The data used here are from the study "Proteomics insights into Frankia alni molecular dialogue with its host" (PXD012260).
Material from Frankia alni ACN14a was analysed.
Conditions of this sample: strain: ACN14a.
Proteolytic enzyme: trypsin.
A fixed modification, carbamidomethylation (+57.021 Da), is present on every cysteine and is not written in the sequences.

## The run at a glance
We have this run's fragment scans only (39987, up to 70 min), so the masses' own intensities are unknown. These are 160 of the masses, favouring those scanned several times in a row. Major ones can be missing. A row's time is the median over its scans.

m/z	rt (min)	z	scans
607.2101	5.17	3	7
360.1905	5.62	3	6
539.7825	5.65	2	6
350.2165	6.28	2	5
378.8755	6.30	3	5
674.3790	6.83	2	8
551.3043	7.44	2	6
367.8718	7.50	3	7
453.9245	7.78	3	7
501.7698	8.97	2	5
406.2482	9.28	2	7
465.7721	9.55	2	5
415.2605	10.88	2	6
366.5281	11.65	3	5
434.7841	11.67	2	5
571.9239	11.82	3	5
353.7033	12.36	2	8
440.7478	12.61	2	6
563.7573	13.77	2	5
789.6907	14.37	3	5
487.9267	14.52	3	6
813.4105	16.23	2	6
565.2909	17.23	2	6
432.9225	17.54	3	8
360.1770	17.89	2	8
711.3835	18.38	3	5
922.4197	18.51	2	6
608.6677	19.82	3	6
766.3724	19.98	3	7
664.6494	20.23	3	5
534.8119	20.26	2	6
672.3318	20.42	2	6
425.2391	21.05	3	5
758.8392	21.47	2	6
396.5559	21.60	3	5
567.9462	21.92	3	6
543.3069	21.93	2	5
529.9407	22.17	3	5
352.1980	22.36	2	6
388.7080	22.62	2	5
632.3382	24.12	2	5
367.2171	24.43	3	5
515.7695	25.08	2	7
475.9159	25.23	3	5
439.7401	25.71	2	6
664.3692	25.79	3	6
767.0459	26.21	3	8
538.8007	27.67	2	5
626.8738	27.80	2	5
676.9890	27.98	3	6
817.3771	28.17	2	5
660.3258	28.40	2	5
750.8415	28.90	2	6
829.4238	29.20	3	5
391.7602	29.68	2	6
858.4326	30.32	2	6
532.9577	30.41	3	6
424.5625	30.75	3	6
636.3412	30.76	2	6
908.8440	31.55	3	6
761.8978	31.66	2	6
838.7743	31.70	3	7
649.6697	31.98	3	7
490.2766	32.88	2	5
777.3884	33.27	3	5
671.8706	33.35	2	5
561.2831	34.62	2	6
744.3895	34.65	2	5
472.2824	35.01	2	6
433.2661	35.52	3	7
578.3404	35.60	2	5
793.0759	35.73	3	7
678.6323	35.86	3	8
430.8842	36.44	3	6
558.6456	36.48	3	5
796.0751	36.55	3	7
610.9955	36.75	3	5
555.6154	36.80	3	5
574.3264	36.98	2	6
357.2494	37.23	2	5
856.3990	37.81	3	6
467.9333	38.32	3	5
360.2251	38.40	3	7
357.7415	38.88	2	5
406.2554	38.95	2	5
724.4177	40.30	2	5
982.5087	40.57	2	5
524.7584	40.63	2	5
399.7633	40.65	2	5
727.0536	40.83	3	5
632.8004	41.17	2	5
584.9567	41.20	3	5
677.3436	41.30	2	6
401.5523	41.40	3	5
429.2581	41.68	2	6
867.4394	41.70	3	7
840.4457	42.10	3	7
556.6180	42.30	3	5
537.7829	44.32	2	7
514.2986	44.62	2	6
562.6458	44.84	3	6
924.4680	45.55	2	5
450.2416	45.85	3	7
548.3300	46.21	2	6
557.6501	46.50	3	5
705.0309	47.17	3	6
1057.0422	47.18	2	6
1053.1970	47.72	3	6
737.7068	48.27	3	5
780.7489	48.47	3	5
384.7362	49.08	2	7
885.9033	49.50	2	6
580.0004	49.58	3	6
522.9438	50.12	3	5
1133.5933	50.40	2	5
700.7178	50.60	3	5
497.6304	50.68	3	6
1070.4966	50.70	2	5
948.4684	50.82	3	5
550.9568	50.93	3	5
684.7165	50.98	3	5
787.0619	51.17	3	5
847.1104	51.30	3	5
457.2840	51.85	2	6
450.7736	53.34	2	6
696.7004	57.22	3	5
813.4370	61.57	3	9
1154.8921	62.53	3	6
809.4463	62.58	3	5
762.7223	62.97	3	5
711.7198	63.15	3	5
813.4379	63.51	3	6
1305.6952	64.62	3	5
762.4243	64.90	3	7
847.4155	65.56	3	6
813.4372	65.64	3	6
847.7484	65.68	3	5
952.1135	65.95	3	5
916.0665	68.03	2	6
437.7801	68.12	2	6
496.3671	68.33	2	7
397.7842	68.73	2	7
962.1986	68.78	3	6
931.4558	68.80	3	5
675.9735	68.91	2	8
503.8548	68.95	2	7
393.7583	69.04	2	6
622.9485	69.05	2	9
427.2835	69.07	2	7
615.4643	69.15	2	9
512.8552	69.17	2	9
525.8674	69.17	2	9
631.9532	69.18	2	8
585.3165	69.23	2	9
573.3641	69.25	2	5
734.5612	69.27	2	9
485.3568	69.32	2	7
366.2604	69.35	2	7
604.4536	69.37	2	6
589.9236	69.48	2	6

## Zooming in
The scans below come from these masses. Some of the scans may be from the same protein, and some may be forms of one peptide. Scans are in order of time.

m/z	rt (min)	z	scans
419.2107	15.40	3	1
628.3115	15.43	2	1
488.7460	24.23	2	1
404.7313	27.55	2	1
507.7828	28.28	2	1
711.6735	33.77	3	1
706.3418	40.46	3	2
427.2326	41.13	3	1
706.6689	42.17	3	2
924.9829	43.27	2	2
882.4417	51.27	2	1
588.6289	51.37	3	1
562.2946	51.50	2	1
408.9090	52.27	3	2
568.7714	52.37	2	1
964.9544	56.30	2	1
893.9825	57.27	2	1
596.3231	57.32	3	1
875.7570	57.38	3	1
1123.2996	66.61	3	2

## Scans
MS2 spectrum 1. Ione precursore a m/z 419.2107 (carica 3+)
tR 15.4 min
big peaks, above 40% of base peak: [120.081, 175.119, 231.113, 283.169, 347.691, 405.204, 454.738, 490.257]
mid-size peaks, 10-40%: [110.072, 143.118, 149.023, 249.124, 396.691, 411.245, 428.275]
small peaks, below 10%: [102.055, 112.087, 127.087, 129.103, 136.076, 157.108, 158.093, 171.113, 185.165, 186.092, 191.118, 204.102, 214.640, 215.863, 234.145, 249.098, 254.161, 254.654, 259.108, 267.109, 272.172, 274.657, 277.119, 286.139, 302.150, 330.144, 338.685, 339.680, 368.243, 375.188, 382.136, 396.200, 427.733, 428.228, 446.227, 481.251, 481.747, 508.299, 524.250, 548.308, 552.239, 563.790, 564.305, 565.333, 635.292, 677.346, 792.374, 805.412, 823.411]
Matched peaks: 175.119 (y1+ +R); 428.275 (y3+ +PR); 214.640 (y3++); 565.333 (y4+ +H); 283.169 (y4++); 347.691 (y5++ +E); 405.204 (y6++ +D); 454.738 (y7++ +V); 490.257 (y8++ +A); 563.790 (y9++ +F); 277.119 (b2+ +EF); 157.108 (y1-H2O+); 158.093 (y1-NH3+); 411.245 (y3-NH3+); 548.308 (y4-NH3+); 274.657 (y4-NH3++); 677.346 (y5-NH3+); 338.685 (y5-H2O++); 792.374 (y6-NH3+); 396.200 (y6-H2O++); 396.691 (y6-NH3++); 446.227 (y7-NH3++); 481.251 (y8-H2O++); 481.747 (y8-NH3++); 259.108 (b2-H2O+); 330.144 (b3-H2O+); 102.055 (a1+); 249.124 (a2+); 143.118 (internal AV-CO); 171.113 (internal AV); 249.098 (internal EH-H2O); 254.161 (internal PR); 267.109 (internal EH); 286.139 (internal AVD); 382.136 (internal DEH); 110.072 (Imm-H); 112.087 (Imm-R-NH3); 120.081 (Imm-F)
ID: EFAVDEHPRR (0.99)
From: Probable acetyl-CoA acetyltransferase (FRAAL3973, Q0RIQ2)

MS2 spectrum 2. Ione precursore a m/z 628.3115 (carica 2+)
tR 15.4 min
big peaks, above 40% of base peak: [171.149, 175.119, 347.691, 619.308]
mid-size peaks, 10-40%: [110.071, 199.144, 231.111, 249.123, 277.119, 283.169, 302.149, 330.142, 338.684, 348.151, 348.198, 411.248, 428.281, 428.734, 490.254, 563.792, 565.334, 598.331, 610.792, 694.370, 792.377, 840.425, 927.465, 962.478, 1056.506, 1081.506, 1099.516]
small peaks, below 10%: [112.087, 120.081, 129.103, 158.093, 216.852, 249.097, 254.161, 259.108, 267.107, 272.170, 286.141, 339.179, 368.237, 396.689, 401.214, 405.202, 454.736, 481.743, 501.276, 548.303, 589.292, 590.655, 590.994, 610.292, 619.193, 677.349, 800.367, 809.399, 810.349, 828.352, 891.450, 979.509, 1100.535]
The same neutral mass as scan 1, at another charge and at about the same time. Recurring here: that scan's y1+, y3+, y4+, y5++, y6++, y7++, y8++ and y9++.
Matched peaks: 175.119 (y1+ +R); 428.281 (y3+ +PR); 565.334 (y4+ +H); 694.370 (y5+ +E); 347.691 (y5++); 809.399 (y6+ +D); 405.202 (y6++); 454.736 (y7++ +V); 979.509 (y8+ +A); 490.254 (y8++); 563.792 (y9++ +F); 277.119 (b2+ +EF); 348.151 (b3+ +A); 828.352 (b7+); 1081.506 (b9+ +PR); 158.093 (y1-NH3+); 411.248 (y3-NH3+); 548.303 (y4-NH3+); 677.349 (y5-NH3+); 338.684 (y5-H2O++); 339.179 (y5-NH3++); 792.377 (y6-NH3+); 396.689 (y6-NH3++); 891.450 (y7-NH3+); 962.478 (y8-NH3+); 481.743 (y8-NH3++); 259.108 (b2-H2O+); 330.142 (b3-H2O+); 810.349 (b7-H2O+); 249.123 (a2+); 619.308 (precursor-H2O++); 249.097 (internal EH-H2O); 254.161 (internal PR); 267.107 (internal EH); 286.141 (internal AVD); 110.071 (Imm-H); 112.087 (Imm-R-NH3); 120.081 (Imm-F)
ID: EFAVDEHPRR (0.99)
From: Probable acetyl-CoA acetyltransferase (FRAAL3973, Q0RIQ2)

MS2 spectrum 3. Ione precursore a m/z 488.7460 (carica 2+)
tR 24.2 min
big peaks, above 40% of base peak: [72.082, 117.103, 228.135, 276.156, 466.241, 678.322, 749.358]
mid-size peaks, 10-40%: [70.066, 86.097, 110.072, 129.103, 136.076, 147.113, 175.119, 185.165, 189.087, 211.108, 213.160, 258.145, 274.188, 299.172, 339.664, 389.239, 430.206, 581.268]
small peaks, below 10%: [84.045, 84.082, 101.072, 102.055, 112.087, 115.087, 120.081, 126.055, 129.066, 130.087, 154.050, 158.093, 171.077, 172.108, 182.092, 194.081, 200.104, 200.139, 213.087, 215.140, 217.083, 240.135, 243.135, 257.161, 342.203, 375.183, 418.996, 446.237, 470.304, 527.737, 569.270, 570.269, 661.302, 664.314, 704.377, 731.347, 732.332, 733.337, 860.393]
Matched peaks: 175.119 (y1+ +R); 466.241 (y4+ +GSF); 581.268 (y5+ +D); 678.322 (y6+ +P); 339.664 (y6++); 749.358 (y7+ +A); 375.183 (y7++); 228.135 (b2+ +VQ); 299.172 (b3+ +A); 158.093 (y1-NH3+); 731.347 (y7-H2O+); 732.332 (y7-NH3+); 860.393 (y8-NH3+); 430.206 (y8-H2O++); 211.108 (b2-NH3+); 200.139 (a2+); 172.108 (internal QA-CO); 200.104 (internal QA); 213.087 (internal PD); 70.066 (Imm-P); 72.082 (Imm-V); 84.045 (Imm-Q-NH3); 101.072 (Imm-Q); 112.087 (Imm-R-NH3); 120.081 (Imm-F)
ID: VQAPDGSFR (0.99)
From: Probable acetyl-CoA acetyltransferase (FRAAL3973, Q0RIQ2)

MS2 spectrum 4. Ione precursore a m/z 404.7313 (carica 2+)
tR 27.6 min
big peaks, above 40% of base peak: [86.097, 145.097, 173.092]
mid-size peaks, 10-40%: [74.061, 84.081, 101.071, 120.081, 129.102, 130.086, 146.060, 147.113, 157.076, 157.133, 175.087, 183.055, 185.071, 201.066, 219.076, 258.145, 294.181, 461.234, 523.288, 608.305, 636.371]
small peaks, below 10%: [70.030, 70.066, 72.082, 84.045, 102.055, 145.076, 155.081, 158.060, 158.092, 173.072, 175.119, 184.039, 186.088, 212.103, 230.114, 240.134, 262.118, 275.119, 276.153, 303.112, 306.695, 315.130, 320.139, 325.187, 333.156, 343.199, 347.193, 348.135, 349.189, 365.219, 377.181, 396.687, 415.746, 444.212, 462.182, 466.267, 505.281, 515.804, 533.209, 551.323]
Matched peaks: 147.113 (y1+ +K); 294.181 (y2+ +F); 365.219 (y3+ +A); 466.267 (y4+ +T); 523.288 (y5+ +G); 636.371 (y6+ +I); 173.092 (b2+ +TA); 343.199 (b4+ +IG); 129.102 (y1-H2O+); 130.086 (y1-NH3+); 505.281 (y5-H2O+); 155.081 (b2-H2O+); 325.187 (b4-H2O+); 74.061 (a1+); 145.097 (a2+); 212.103 (internal GTA-H2O); 230.114 (internal GTA); 377.181 (internal GTAF); 84.081 (Imm-K-NH3); 86.097 (Imm-L/I); 120.081 (Imm-F)
ID: TAIGTAFK (0.99)
From: Probable acetyl-CoA acetyltransferase (FRAAL3973, Q0RIQ2)

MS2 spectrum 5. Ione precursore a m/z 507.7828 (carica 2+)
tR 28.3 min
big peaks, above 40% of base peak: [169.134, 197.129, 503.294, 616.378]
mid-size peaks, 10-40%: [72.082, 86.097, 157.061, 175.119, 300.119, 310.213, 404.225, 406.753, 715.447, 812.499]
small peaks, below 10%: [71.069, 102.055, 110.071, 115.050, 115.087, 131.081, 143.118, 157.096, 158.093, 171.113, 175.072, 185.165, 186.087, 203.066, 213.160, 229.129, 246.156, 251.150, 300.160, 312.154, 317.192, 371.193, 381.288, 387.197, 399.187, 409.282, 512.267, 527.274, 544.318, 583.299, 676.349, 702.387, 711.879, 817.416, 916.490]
Matched peaks: 175.119 (y1+ +R); 246.156 (y2+ +A); 317.192 (y3+ +A); 404.225 (y4+ +S); 503.294 (y5+ +V); 616.378 (y6+ +I); 715.447 (y7+ +V); 812.499 (y8+ +P); 406.753 (y8++); 203.066 (b2+ +SD); 300.119 (b3+ +P); 399.187 (b4+ +V); 512.267 (b5+ +I); 158.093 (y1-NH3+); 229.129 (y2-NH3+); 387.197 (y4-NH3+); 175.072 (a2+); 371.193 (a4+); 169.134 (internal PV-CO); 185.165 (internal VI-CO); 197.129 (internal PV); 213.160 (internal VI); 310.213 (internal PVI); 312.154 (internal DPV); 409.282 (internal PVIV); 72.082 (Imm-V); 86.097 (Imm-L/I)
ID: SDPVIVSAAR (0.99)
From: Probable acetyl-CoA acetyltransferase (FRAAL3973, Q0RIQ2)

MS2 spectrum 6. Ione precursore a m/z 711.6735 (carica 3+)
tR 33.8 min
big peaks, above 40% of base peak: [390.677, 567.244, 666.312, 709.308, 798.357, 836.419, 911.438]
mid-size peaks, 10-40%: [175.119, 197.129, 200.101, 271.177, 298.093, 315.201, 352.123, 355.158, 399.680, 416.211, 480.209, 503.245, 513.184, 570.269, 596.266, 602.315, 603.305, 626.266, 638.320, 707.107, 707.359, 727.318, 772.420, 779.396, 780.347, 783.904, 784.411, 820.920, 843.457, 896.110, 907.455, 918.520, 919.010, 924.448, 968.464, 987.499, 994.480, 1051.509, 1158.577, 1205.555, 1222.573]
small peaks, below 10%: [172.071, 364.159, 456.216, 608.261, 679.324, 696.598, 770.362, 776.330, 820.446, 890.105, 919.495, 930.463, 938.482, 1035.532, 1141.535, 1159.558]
Matched peaks: 480.209 (y4+); 567.244 (y5+ +S); 666.312 (y6+ +V); 779.396 (y7+ +I); 836.419 (y8+ +G); 907.455 (y9+ +A); 994.480 (y10+ +S); 1051.509 (y11+ +G); 1222.573 (y13+ +GN); 298.093 (b2+ +HC); 513.184 (b5+ +AGS); 626.266 (b6+ +L); 727.318 (b7+ +T); 364.159 (b7++); 798.357 (b8+ +A); 399.680 (b8++); 911.438 (b9+ +I); 456.216 (b9++); 968.464 (b10+ +G); 570.269 (b12++ +NG); 416.211 (y4-CH4SO+); 503.245 (y5-CH4SO+); 602.315 (y6-CH4SO+); 772.420 (y8-CH4SO+); 843.457 (y9-CH4SO+); 1158.577 (y13-CH4SO+); 1205.555 (y13-NH3+); 608.261 (b6-H2O+); 709.308 (b7-H2O+); 355.158 (b7-H2O++); 780.347 (b8-H2O+); 390.677 (b8-H2O++); 770.362 (a8+); 172.071 (internal GN)
ID: HCAGSLTAIGNGSAGIVSGM[+15.9949]EK (0.99)
From: Probable acetyl-CoA acetyltransferase (FRAAL3973, Q0RIQ2)

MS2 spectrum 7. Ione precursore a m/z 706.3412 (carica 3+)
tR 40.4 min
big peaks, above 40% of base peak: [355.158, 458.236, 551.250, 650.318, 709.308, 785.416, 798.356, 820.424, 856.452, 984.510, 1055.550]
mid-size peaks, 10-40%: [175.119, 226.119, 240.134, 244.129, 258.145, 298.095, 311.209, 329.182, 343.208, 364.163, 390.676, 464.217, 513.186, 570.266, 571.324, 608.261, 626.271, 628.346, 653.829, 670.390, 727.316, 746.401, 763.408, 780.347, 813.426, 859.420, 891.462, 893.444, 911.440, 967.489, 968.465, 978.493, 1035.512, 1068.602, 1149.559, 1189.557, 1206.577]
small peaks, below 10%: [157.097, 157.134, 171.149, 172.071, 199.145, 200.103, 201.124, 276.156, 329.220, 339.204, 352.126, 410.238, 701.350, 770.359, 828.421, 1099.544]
Against scan 6, this peptide measures about 16.00 Da lighter. The peaks in common include scan 6's b5+, b6+, b7+, b7++, b8+, b9+, b10+ and b12++. Moved by the same mass: scan 6's y4+ to 464.217, y5+ to 551.250, y6+ to 650.318, y7+ to 763.408, y8+ to 820.424.
Matched peaks: 276.156 (y2+ +EK); 464.217 (y4+ +GM); 551.250 (y5+ +S); 650.318 (y6+ +V); 763.408 (y7+ +I); 820.424 (y8+ +G); 891.462 (y9+ +A); 978.493 (y10+ +S); 1035.512 (y11+ +G); 1149.559 (y12+ +N); 1206.577 (y13+ +G); 298.095 (b2+ +HC); 513.186 (b5+ +AGS); 626.271 (b6+ +L); 727.316 (b7+ +T); 364.163 (b7++); 798.356 (b8+ +A); 911.440 (b9+ +I); 968.465 (b10+ +G); 570.266 (b12++ +NG); 258.145 (y2-H2O+); 1189.557 (y13-NH3+); 608.261 (b6-H2O+); 709.308 (b7-H2O+); 355.158 (b7-H2O++); 780.347 (b8-H2O+); 390.676 (b8-H2O++); 770.359 (a8+); 172.071 (internal GN); 201.124 (internal SL); 226.119 (internal VSG-H2O); 244.129 (internal VSG); 329.182 (internal AGSL)
ID: HCAGSLTAIGNGSAGIVSGMEK (0.99)
From: Probable acetyl-CoA acetyltransferase (FRAAL3973, Q0RIQ2)

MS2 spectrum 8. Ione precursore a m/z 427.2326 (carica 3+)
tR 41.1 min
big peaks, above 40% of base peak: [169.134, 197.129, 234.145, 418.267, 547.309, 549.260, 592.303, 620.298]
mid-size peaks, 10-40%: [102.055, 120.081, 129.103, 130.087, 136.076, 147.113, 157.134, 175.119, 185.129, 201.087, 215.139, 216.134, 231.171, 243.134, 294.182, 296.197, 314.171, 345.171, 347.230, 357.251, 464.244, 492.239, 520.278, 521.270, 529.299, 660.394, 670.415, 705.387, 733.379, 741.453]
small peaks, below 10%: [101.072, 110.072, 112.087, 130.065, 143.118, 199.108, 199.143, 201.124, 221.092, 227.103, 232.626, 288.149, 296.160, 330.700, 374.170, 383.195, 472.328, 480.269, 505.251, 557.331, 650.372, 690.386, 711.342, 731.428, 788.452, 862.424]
Matched peaks: 147.113 (y1+ +K); 234.145 (y2+ +S); 347.230 (y3+ +I); 418.267 (y4+ +A); 547.309 (y5+ +E); 660.394 (y6+ +L); 330.700 (y6++); 731.428 (y7+ +A); 788.452 (y8+ +G); 288.149 (b2+ +RM); 345.171 (b3+ +G); 492.239 (b4+ +F); 549.260 (b5+ +G); 620.298 (b6+ +A); 733.379 (b7+ +L); 862.424 (b8+ +E); 129.103 (y1-H2O+); 130.087 (y1-NH3+); 216.134 (y2-H2O+); 201.124 (y4-NH3++); 529.299 (y5-H2O+); 464.244 (a4+); 592.303 (a6+); 705.387 (a7+); 157.134 (internal AL-CO); 185.129 (internal AL); 201.087 (internal EA); 215.139 (internal LE-CO); 243.134 (internal LE); 296.160 (internal ALE-H2O); 314.171 (internal ALE); 102.055 (Imm-E); 112.087 (Imm-R-NH3); 120.081 (Imm-F)
ID: RMGFGALEAISK (0.99)
From: Probable acetyl-CoA acetyltransferase (FRAAL3973, Q0RIQ2)

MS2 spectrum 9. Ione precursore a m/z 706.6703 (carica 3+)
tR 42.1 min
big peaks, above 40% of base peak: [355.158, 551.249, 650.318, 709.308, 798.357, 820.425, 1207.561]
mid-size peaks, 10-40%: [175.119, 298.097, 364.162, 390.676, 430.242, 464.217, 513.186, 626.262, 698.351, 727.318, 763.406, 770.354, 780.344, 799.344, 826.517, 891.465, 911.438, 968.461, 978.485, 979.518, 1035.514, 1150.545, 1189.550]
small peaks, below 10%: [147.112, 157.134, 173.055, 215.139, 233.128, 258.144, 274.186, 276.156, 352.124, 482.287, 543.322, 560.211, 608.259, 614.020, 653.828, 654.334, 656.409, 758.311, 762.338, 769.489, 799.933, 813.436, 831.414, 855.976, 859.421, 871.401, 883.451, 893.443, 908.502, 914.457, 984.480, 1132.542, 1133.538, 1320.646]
Compared with scan 7, the neutral mass is about 0.99 Da heavier. Shared peaks include that scan's y4+, y5+, y6+, y7+, y8+, y9+, y10+ and y11+. Shifted by that mass: that scan's y12+ to 1150.545, y13+ to 1207.561.
Matched peaks: 147.112 (y1+ +K); 276.156 (y2+ +E); 464.217 (y4+ +GM); 551.249 (y5+ +S); 650.318 (y6+ +V); 763.406 (y7+ +I); 820.425 (y8+ +G); 891.465 (y9+ +A); 978.485 (y10+ +S); 1035.514 (y11+ +G); 1150.545 (y12+ +N[+0.9840]); 1207.561 (y13+ +G); 1320.646 (y14+ +I); 298.097 (b2+ +HC); 513.186 (b5+ +AGS); 727.318 (b7+ +LT); 364.162 (b7++); 798.357 (b8+ +A); 911.438 (b9+ +I); 968.461 (b10+ +G); 258.144 (y2-H2O+); 1189.550 (y13-H2O+); 608.259 (b6-H2O+); 709.308 (b7-H2O+); 355.158 (b7-H2O++); 780.344 (b8-H2O+); 390.676 (b8-H2O++); 173.055 (internal GN[+0.9840]); 215.139 (internal LT)
ID: HCAGSLTAIGN[+0.9840]GSAGIVSGMEK (0.99)
From: Probable acetyl-CoA acetyltransferase (FRAAL3973, Q0RIQ2)

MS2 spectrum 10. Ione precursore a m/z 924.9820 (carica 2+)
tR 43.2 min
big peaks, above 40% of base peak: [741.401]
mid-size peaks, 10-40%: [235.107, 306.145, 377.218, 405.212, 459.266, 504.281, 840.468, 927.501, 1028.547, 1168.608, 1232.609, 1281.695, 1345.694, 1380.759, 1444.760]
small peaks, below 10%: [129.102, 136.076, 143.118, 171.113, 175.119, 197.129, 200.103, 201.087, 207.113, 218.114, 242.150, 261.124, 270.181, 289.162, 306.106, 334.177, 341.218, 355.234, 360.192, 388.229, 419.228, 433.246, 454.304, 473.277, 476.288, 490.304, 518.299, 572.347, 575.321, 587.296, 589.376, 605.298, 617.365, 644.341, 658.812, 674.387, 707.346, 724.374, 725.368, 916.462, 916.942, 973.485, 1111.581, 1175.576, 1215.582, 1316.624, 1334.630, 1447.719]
Matched peaks: 175.119 (y1+ +R); 289.162 (y2+ +N); 388.229 (y3+ +V); 459.266 (y4+ +A); 644.341 (y6+ +GQ); 741.401 (y7+ +P); 840.468 (y8+ +V); 927.501 (y9+ +S); 1028.547 (y10+ +T); 1175.576 (y11+ +M[+15.9949]); 1232.609 (y12+ +G); 1345.694 (y13+ +L); 1444.760 (y14+ +V); 235.107 (b2+ +YA); 306.145 (b3+ +A); 405.212 (b4+ +V); 504.281 (b5+ +V); 617.365 (b6+ +L); 674.387 (b7+ +G); 724.374 (y7-NH3+); 1111.581 (y11-CH4SO+); 1168.608 (y12-CH4SO+); 1215.582 (y12-NH3+); 1281.695 (y13-CH4SO+); 1380.759 (y14-CH4SO+); 207.113 (a2+); 377.218 (a4+); 476.288 (a5+); 143.118 (internal AV-CO); 171.113 (internal AV); 197.129 (internal VP); 200.103 (internal QA); 242.150 (internal AAV); 270.181 (internal AVV); 341.218 (internal AAVV); 136.076 (Imm-Y)
ID: YAAVVLGM[+15.9949]TSVPGQAVNR (0.99)
From: Probable acetyl-CoA acetyltransferase (FRAAL3973, Q0RIQ2)

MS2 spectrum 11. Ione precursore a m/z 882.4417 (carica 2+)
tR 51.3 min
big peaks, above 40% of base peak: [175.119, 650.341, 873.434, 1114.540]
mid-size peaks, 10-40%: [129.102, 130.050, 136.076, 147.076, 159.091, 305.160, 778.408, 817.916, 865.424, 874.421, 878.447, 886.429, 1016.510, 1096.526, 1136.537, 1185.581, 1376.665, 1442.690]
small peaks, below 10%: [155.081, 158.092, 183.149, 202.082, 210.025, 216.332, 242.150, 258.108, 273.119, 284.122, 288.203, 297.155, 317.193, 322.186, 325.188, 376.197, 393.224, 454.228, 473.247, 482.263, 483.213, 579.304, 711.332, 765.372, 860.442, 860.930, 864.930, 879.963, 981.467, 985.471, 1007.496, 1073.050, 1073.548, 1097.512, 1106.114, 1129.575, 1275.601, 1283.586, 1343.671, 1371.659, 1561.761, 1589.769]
Matched peaks: 175.119 (y1+ +R); 322.186 (y2+ +F); 393.224 (y3+ +A); 579.304 (y4+ +W); 650.341 (y5+ +A); 765.372 (y6+ +D); 878.447 (y7+ +L); 1007.496 (y8+ +E); 1136.537 (y9+ +E); 817.916 (y14++); 258.108 (b3+ +EAG); 886.429 (b8+); 1114.540 (b10+ +LD); 1185.581 (b11+ +A); 1371.659 (b12+ +W); 1442.690 (b13+ +A); 1589.769 (b14+ +F); 158.092 (y1-NH3+); 305.160 (y2-NH3+); 376.197 (y3-NH3+); 860.442 (y7-H2O+); 1275.601 (y10-NH3+); 1376.665 (y11-NH3+); 454.228 (b5-H2O+); 1096.526 (b10-H2O+); 1097.512 (b10-NH3+); 1561.761 (a14+); 873.434 (precursor-H2O++); 242.150 (internal AGL); 159.091 (Imm-W)
ID: EAGLTREELDAWAFR (0.99)
From: Probable acetyl-CoA acetyltransferase (FRAAL3973, Q0RIQ2)

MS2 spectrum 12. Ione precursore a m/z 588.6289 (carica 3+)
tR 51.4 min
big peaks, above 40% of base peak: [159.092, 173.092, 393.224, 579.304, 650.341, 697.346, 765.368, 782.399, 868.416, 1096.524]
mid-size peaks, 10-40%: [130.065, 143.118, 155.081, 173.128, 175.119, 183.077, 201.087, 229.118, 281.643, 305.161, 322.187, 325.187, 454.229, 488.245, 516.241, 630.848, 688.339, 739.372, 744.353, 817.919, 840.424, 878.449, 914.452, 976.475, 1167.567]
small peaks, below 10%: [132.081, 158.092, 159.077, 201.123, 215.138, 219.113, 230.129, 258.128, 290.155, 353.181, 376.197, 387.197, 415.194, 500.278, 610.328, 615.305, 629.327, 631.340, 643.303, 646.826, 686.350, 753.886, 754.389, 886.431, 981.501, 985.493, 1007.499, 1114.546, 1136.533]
The same neutral mass as scan 11, in a different charge state and at about the same time. The peaks in common include that scan's y3+, y4+, y5+, y6+, y7+, y8+, y9+ and y14++.
Matched peaks: 175.119 (y1+ +R); 322.187 (y2+ +F); 393.224 (y3+ +A); 579.304 (y4+ +W); 290.155 (y4++); 650.341 (y5+ +A); 765.368 (y6+ +D); 878.449 (y7+ +L); 1007.499 (y8+ +E); 1136.533 (y9+ +E); 646.826 (y10++ +R); 697.346 (y11++ +T); 753.886 (y12++ +L); 782.399 (y13++ +G); 817.919 (y14++ +A); 201.087 (b2+ +EA); 886.431 (b8+); 1114.546 (b10+ +LD); 158.092 (y1-NH3+); 305.161 (y2-NH3+); 376.197 (y3-NH3+); 281.643 (y4-NH3++); 688.339 (y11-H2O++); 183.077 (b2-H2O+); 353.181 (b4-H2O+); 454.229 (b5-H2O+); 610.328 (b6-H2O+); 739.372 (b7-H2O+); 868.416 (b8-H2O+); 981.501 (b9-H2O+); 1096.524 (b10-H2O+); 1167.567 (b11-H2O+); 173.092 (a2+); 201.123 (internal LD-CO); 215.138 (internal LT); 219.113 (internal AF); 229.118 (internal LD); 387.197 (internal TRE); 415.194 (internal REE); 516.241 (internal TREE); 159.092 (Imm-W); 754.389 (y12++ iso1)
ID: EAGLTREELDAWAFR (0.99)
From: Probable acetyl-CoA acetyltransferase (FRAAL3973, Q0RIQ2)

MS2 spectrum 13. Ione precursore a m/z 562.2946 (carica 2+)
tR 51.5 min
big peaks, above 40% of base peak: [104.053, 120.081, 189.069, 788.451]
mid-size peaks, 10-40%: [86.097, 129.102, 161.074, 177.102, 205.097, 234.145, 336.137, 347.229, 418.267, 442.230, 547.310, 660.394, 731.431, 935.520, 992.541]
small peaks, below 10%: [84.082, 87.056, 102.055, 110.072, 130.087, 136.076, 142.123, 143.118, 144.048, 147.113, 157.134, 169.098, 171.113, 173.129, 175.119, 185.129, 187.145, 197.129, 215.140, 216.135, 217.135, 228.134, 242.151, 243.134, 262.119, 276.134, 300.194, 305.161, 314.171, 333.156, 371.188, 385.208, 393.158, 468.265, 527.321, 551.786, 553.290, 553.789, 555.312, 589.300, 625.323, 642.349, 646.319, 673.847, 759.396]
Against scan 8, this peptide measures about 156.10 Da lighter. Shared peaks include that scan's y1+, y2+, y3+, y4+, y5+, y6+, y7+ and y8+. Moved by the same mass: scan 8's b3+ to 189.069 (b2+ here), b4+ to 336.137 (b3+ here), b5+ to 393.158 (b4+ here).
Matched peaks: 147.113 (y1+ +K); 234.145 (y2+ +S); 347.229 (y3+ +I); 418.267 (y4+ +A); 547.310 (y5+ +E); 660.394 (y6+ +L); 731.431 (y7+ +A); 788.451 (y8+ +G); 935.520 (y9+ +F); 468.265 (y9++); 992.541 (y10+ +G); 189.069 (b2+ +MG); 336.137 (b3+ +F); 393.158 (b4+ +G); 129.102 (y1-H2O+); 130.087 (y1-NH3+); 216.135 (y2-H2O+); 161.074 (a2+); 553.290 (precursor-H2O++); 157.134 (internal AL-CO); 177.102 (internal GF-CO); 185.129 (internal AL); 205.097 (internal GF); 215.140 (internal LE-CO); 242.151 (internal GAL); 243.134 (internal LE); 262.119 (internal GFG); 276.134 (internal FGA); 314.171 (internal ALE); 333.156 (internal GFGA); 385.208 (internal ALEA); 84.082 (Imm-K-NH3); 86.097 (Imm-L/I); 102.055 (Imm-E); 104.053 (Imm-M); 120.081 (Imm-F)
ID: MGFGALEAISK (0.99)
From: Probable acetyl-CoA acetyltransferase (FRAAL3973, Q0RIQ2)

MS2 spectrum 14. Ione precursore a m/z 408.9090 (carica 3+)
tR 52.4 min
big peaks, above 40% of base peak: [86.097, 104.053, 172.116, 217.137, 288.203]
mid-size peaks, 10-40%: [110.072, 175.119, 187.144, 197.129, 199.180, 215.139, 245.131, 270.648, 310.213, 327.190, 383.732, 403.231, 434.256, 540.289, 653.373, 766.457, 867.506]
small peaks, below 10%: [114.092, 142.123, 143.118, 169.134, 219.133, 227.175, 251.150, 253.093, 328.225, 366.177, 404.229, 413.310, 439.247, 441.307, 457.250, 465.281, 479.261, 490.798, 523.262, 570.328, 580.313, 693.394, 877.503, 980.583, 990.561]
Matched peaks: 175.119 (y1+ +R); 288.203 (y2+ +L); 403.231 (y3+ +D); 540.289 (y4+ +H); 270.648 (y4++); 653.373 (y5+ +L); 327.190 (y5++); 766.457 (y6+ +L); 383.732 (y6++); 867.506 (y7+ +T); 434.256 (y7++); 980.583 (y8+ +I); 490.798 (y8++); 245.131 (b2+ +MI); 523.262 (y4-NH3+); 217.137 (a2+); 187.144 (internal IT-CO); 197.129 (internal IT-H2O); 199.180 (internal II-CO); 215.139 (internal IT); 227.175 (internal II); 251.150 (internal LH); 253.093 (internal HD); 310.213 (internal IIT-H2O); 328.225 (internal IIT); 366.177 (internal LHD); 441.307 (internal IITL); 465.281 (internal TLLH); 479.261 (internal LLHD); 86.097 (Imm-L/I); 104.053 (Imm-M); 110.072 (Imm-H)
ID: MIITLLHDLR (0.99)
From: Probable acetyl-CoA acetyltransferase (FRAAL3973, Q0RIQ2)

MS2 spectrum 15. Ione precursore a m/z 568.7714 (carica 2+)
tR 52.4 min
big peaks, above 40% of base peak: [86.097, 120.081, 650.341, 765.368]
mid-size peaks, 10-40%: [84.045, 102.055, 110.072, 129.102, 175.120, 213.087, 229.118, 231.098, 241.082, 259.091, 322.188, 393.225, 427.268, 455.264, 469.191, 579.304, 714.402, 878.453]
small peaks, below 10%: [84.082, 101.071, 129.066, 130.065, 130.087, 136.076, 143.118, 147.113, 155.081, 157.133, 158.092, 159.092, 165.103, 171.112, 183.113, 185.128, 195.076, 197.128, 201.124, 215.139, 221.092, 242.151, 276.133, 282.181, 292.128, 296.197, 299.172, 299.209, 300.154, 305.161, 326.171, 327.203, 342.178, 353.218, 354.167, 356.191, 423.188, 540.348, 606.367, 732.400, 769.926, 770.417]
Relative to scan 12, this peptide measures about 627.34 Da lighter. The peaks in common include scan 12's y1+, y2+, y3+, y4+, y5+, y6+ and y7+. Shifted by that mass: that scan's b8+ to 259.091 (b2+ here).
Matched peaks: 175.120 (y1+ +R); 322.188 (y2+ +F); 393.225 (y3+ +A); 579.304 (y4+ +W); 650.341 (y5+ +A); 765.368 (y6+ +D); 878.453 (y7+ +L); 259.091 (b2+ +EE); 158.092 (y1-NH3+); 305.161 (y2-NH3+); 241.082 (b2-H2O+); 354.167 (b3-H2O+); 469.191 (b4-H2O+); 102.055 (a1+); 231.098 (a2+); 201.124 (internal LD-CO); 229.118 (internal LD); 300.154 (internal LDA); 84.045 (Imm-E-H2O); 86.097 (Imm-L/I); 120.081 (Imm-F); 159.092 (Imm-W)
ID: EELDAWAFR (0.99)
From: Probable acetyl-CoA acetyltransferase (FRAAL3973, Q0RIQ2)

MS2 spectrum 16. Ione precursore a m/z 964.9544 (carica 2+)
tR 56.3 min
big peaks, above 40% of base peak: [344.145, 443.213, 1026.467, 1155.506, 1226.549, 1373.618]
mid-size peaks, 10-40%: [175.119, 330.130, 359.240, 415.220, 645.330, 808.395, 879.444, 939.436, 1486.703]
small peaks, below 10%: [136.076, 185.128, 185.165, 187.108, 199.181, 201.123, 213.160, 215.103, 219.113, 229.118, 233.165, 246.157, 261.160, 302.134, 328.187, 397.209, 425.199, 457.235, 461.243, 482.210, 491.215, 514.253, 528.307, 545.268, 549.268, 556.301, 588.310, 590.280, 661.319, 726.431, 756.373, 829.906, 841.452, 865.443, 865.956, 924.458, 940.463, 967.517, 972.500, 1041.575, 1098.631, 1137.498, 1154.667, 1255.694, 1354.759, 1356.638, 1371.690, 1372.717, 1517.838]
Matched peaks: 175.119 (y1+ +R); 246.157 (y2+ +A); 359.240 (y3+ +L); 588.310 (y6+ +GGD); 645.330 (y7+ +G); 808.395 (y8+ +Y); 939.436 (y9+ +M); 1026.467 (y10+ +S); 1155.506 (y11+ +E); 1226.549 (y12+ +A); 1373.618 (y13+ +F); 1486.703 (y14+ +I); 229.118 (b2+ +ID); 344.145 (b3+ +D); 443.213 (b4+ +V); 556.301 (b5+ +I); 1137.498 (y11-H2O+); 425.199 (b4-H2O+); 201.123 (a2+); 415.220 (a4+); 185.128 (internal LA); 185.165 (internal VI-CO); 187.108 (internal DV-CO); 213.160 (internal VI); 215.103 (internal DV); 219.113 (internal FA); 233.165 (internal IF-CO); 261.160 (internal IF); 328.187 (internal DVI); 330.130 (internal DDV); 461.243 (internal IFAE); 136.076 (Imm-Y)
ID: IDDVIFAESMYGGGDLAR (0.99)
From: Probable acetyl-CoA acetyltransferase (FRAAL3973, Q0RIQ2)

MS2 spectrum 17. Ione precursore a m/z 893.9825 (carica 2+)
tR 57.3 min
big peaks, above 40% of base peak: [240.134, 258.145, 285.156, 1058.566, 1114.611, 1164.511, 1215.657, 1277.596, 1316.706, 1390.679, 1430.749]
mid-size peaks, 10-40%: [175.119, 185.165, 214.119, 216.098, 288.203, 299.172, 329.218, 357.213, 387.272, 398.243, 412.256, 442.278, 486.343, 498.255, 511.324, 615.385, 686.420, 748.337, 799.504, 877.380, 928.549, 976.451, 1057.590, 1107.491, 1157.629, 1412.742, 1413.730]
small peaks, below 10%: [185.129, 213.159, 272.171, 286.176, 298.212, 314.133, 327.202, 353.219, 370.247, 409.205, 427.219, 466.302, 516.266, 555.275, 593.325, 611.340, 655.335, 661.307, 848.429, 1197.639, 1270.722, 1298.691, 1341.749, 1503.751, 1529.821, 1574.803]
Matched peaks: 175.119 (y1+ +R); 288.203 (y2+ +L); 387.272 (y3+ +V); 486.343 (y4+ +V); 615.385 (y5+ +E); 686.420 (y6+ +A); 799.504 (y7+ +L); 928.549 (y8+ +E); 1057.590 (y9+ +E); 1114.611 (y10+ +G); 1215.657 (y11+ +T); 1316.706 (y12+ +T); 1430.749 (y13+ +N); 1529.821 (y14+ +V); 258.145 (b3+ +GSL); 357.213 (b4+ +V); 370.247 (y3-NH3+); 1197.639 (y11-H2O+); 1298.691 (y12-H2O+); 1412.742 (y13-H2O+); 1413.730 (y13-NH3+); 240.134 (b3-H2O+); 555.275 (b6-NH3+); 655.335 (b7-H2O+); 329.218 (a4+); 185.129 (internal LA); 185.165 (internal LV-CO); 213.159 (internal LV); 214.119 (internal VN); 216.098 (internal NT); 327.202 (internal LVN)
ID: GSLVNTTGEELAEVVLR (0.99)
From: Probable acetyl-CoA acetyltransferase (FRAAL3973, Q0RIQ2)

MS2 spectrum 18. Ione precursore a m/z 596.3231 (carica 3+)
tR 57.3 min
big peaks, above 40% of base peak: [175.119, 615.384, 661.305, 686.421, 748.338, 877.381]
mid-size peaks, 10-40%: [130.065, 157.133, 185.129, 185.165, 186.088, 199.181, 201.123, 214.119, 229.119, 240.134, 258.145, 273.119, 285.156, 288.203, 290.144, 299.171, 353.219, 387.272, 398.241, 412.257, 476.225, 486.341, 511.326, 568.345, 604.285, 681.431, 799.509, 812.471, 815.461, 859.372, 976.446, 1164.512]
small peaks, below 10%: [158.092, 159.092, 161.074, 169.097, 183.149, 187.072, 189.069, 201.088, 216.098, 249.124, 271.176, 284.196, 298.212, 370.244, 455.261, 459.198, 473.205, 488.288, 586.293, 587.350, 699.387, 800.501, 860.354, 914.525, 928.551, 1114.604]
The same neutral mass as scan 17, in a different charge state and at about the same time. Recurring here: that scan's y2+, y3+, y4+, y5+, y6+, y7+, y8+ and y10+.
Matched peaks: 175.119 (y1+ +R); 288.203 (y2+ +L); 387.272 (y3+ +V); 486.341 (y4+ +V); 615.384 (y5+ +E); 686.421 (y6+ +A); 799.509 (y7+ +L); 928.551 (y8+ +E); 1114.604 (y10+ +GE); 258.145 (b3+ +GSL); 158.092 (y1-NH3+); 271.176 (y2-NH3+); 370.244 (y3-NH3+); 240.134 (b3-H2O+)
ID: GSLVNTTGEELAEVVLR (0.99)
From: Probable acetyl-CoA acetyltransferase (FRAAL3973, Q0RIQ2)
Likely interfering peptide: VNAILIGMVESGQWDR, charge 3, m/z 596.64; its peaks: 214.119 (b2+); 285.156 (b3+); 290.144 (y2+); 398.241 (b4+); 476.225 (y3+); 511.326 (b5+); 604.285 (y4+); 661.305 (y5+); 681.431 (b7+); 748.338 (y6+); 812.471 (b8+); 877.381 (y7+); 976.446 (y8+); 1164.512 (y10+)

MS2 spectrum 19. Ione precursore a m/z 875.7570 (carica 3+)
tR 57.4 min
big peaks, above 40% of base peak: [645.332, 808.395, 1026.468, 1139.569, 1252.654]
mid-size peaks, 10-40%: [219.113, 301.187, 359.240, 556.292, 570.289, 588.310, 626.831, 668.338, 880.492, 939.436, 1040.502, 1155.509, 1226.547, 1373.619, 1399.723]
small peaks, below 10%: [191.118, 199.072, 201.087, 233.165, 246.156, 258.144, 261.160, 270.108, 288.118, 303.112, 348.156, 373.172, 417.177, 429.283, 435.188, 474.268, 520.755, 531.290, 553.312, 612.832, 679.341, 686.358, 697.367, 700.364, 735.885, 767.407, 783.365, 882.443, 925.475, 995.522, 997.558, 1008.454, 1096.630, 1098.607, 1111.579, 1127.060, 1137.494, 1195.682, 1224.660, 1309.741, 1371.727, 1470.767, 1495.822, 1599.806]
Against scan 16, the neutral mass is about 696.35 Da heavier. Recurring here: scan 16's y6+, y7+, y8+, y9+, y10+, y11+, y12+ and y13+. Shifted by that mass: that scan's b2+ to 925.475 (b9+ here), b3+ to 1040.502 (b10+ here), b4+ to 1139.569 (b11+ here), b5+ to 1252.654 (b12+ here).
Matched peaks: 246.156 (y2+ +AR); 359.240 (y3+ +L); 474.268 (y4+ +D); 531.290 (y5+ +G); 588.310 (y6+ +G); 645.332 (y7+ +G); 808.395 (y8+ +Y); 939.436 (y9+ +M); 1026.468 (y10+ +S); 1155.509 (y11+ +E); 1226.547 (y12+ +A); 1373.619 (y13+ +F); 1127.060 (y21++); 258.144 (b3+ +SGL); 373.172 (b4+ +D); 697.367 (b7+ +PAR); 925.475 (b9+ +ID); 1040.502 (b10+ +D); 520.755 (b10++); 1139.569 (b11+ +V); 570.289 (b11++); 1252.654 (b12+ +I); 626.831 (b12++); 1399.723 (b13+ +F); 700.364 (b13++); 1470.767 (b14+ +A); 735.885 (b14++); 1599.806 (b15+ +E); 1008.454 (y10-H2O+); 1137.494 (y11-H2O+); 1111.579 (a11+); 1224.660 (a12+); 1371.727 (a13+); 191.118 (internal FA-CO); 201.087 (internal AE); 219.113 (internal FA); 233.165 (internal IF-CO); 261.160 (internal IF); 270.108 (internal AES-H2O); 288.118 (internal AES); 348.156 (internal FAE); 435.188 (internal FAES); 553.312 (internal PARID); 668.338 (internal PARIDD)
ID: SGLDPARIDDVIFAESMYGGGDLAR (0.99)
From: Probable acetyl-CoA acetyltransferase (FRAAL3973, Q0RIQ2)

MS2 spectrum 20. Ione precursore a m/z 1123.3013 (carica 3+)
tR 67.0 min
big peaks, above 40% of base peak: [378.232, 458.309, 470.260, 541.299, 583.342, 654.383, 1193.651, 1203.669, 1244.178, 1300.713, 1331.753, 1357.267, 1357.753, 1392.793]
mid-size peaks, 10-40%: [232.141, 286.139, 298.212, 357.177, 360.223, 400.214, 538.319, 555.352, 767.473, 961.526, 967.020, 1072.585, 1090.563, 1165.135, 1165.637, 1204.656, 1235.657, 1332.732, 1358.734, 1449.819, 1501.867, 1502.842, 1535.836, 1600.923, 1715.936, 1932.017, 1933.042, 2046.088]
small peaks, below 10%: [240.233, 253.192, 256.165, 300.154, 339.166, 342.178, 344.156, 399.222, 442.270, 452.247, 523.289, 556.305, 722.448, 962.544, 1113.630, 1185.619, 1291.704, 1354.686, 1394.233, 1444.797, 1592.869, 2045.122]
Matched peaks: none made
ID: no peptide assigned
Some peaks fit a peptide that may have been co-isolated: AILGDIAILTGGQVISEDVGLKLESTSLDLLGR, charge 3, m/z 1122.97; its peaks: 232.141 (y2+); 298.212 (b3+); 458.309 (y4+); 470.260 (b5+); 583.342 (b6+); 654.383 (b7+); 961.526 (y9+); 1331.753 (y12+); 1501.867 (y14+); 1600.923 (y15+); 1932.017 (y18+); 2045.122 (y19+)

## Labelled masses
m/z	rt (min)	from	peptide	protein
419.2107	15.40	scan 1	EFAVDEHPRR	Probable acetyl-CoA acetyltransferase (Q0RIQ2)
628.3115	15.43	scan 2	EFAVDEHPRR	Probable acetyl-CoA acetyltransferase (Q0RIQ2)
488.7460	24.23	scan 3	VQAPDGSFR	Probable acetyl-CoA acetyltransferase (Q0RIQ2)
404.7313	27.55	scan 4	TAIGTAFK	Probable acetyl-CoA acetyltransferase (Q0RIQ2)
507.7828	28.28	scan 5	SDPVIVSAAR	Probable acetyl-CoA acetyltransferase (Q0RIQ2)
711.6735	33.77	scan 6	HCAGSLTAIGNGSAGIVSGM[+15.9949]EK	Probable acetyl-CoA acetyltransferase (Q0RIQ2)
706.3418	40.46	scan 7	HCAGSLTAIGNGSAGIVSGMEK	Probable acetyl-CoA acetyltransferase (Q0RIQ2)
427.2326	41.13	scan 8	RMGFGALEAISK	Probable acetyl-CoA acetyltransferase (Q0RIQ2)
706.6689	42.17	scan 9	HCAGSLTAIGN[+0.9840]GSAGIVSGMEK	Probable acetyl-CoA acetyltransferase (Q0RIQ2)
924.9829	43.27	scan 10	YAAVVLGM[+15.9949]TSVPGQAVNR	Probable acetyl-CoA acetyltransferase (Q0RIQ2)
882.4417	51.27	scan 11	EAGLTREELDAWAFR	Probable acetyl-CoA acetyltransferase (Q0RIQ2)
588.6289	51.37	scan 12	EAGLTREELDAWAFR	Probable acetyl-CoA acetyltransferase (Q0RIQ2)
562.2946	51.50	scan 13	MGFGALEAISK	Probable acetyl-CoA acetyltransferase (Q0RIQ2)
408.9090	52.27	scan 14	MIITLLHDLR	Probable acetyl-CoA acetyltransferase (Q0RIQ2)
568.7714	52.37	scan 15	EELDAWAFR	Probable acetyl-CoA acetyltransferase (Q0RIQ2)
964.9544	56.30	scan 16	IDDVIFAESMYGGGDLAR	Probable acetyl-CoA acetyltransferase (Q0RIQ2)
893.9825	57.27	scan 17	GSLVNTTGEELAEVVLR	Probable acetyl-CoA acetyltransferase (Q0RIQ2)
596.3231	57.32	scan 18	GSLVNTTGEELAEVVLR	Probable acetyl-CoA acetyltransferase (Q0RIQ2)
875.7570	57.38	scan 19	SGLDPARIDDVIFAESMYGGGDLAR	Probable acetyl-CoA acetyltransferase (Q0RIQ2)
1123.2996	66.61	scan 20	no label	-

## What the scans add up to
- Scans 1, 2, 3, 4, 5, 6, 7, 8, 9, 10, 11, 12, 13, 14, 15, 16, 17, 18 and 19: 14 peptides of Probable acetyl-CoA acetyltransferase (FRAAL3973, Q0RIQ2). These scans cover residues 2-36, 42-106, 163-177, 200-218, 286-297 and 356-365 of its 390 residues.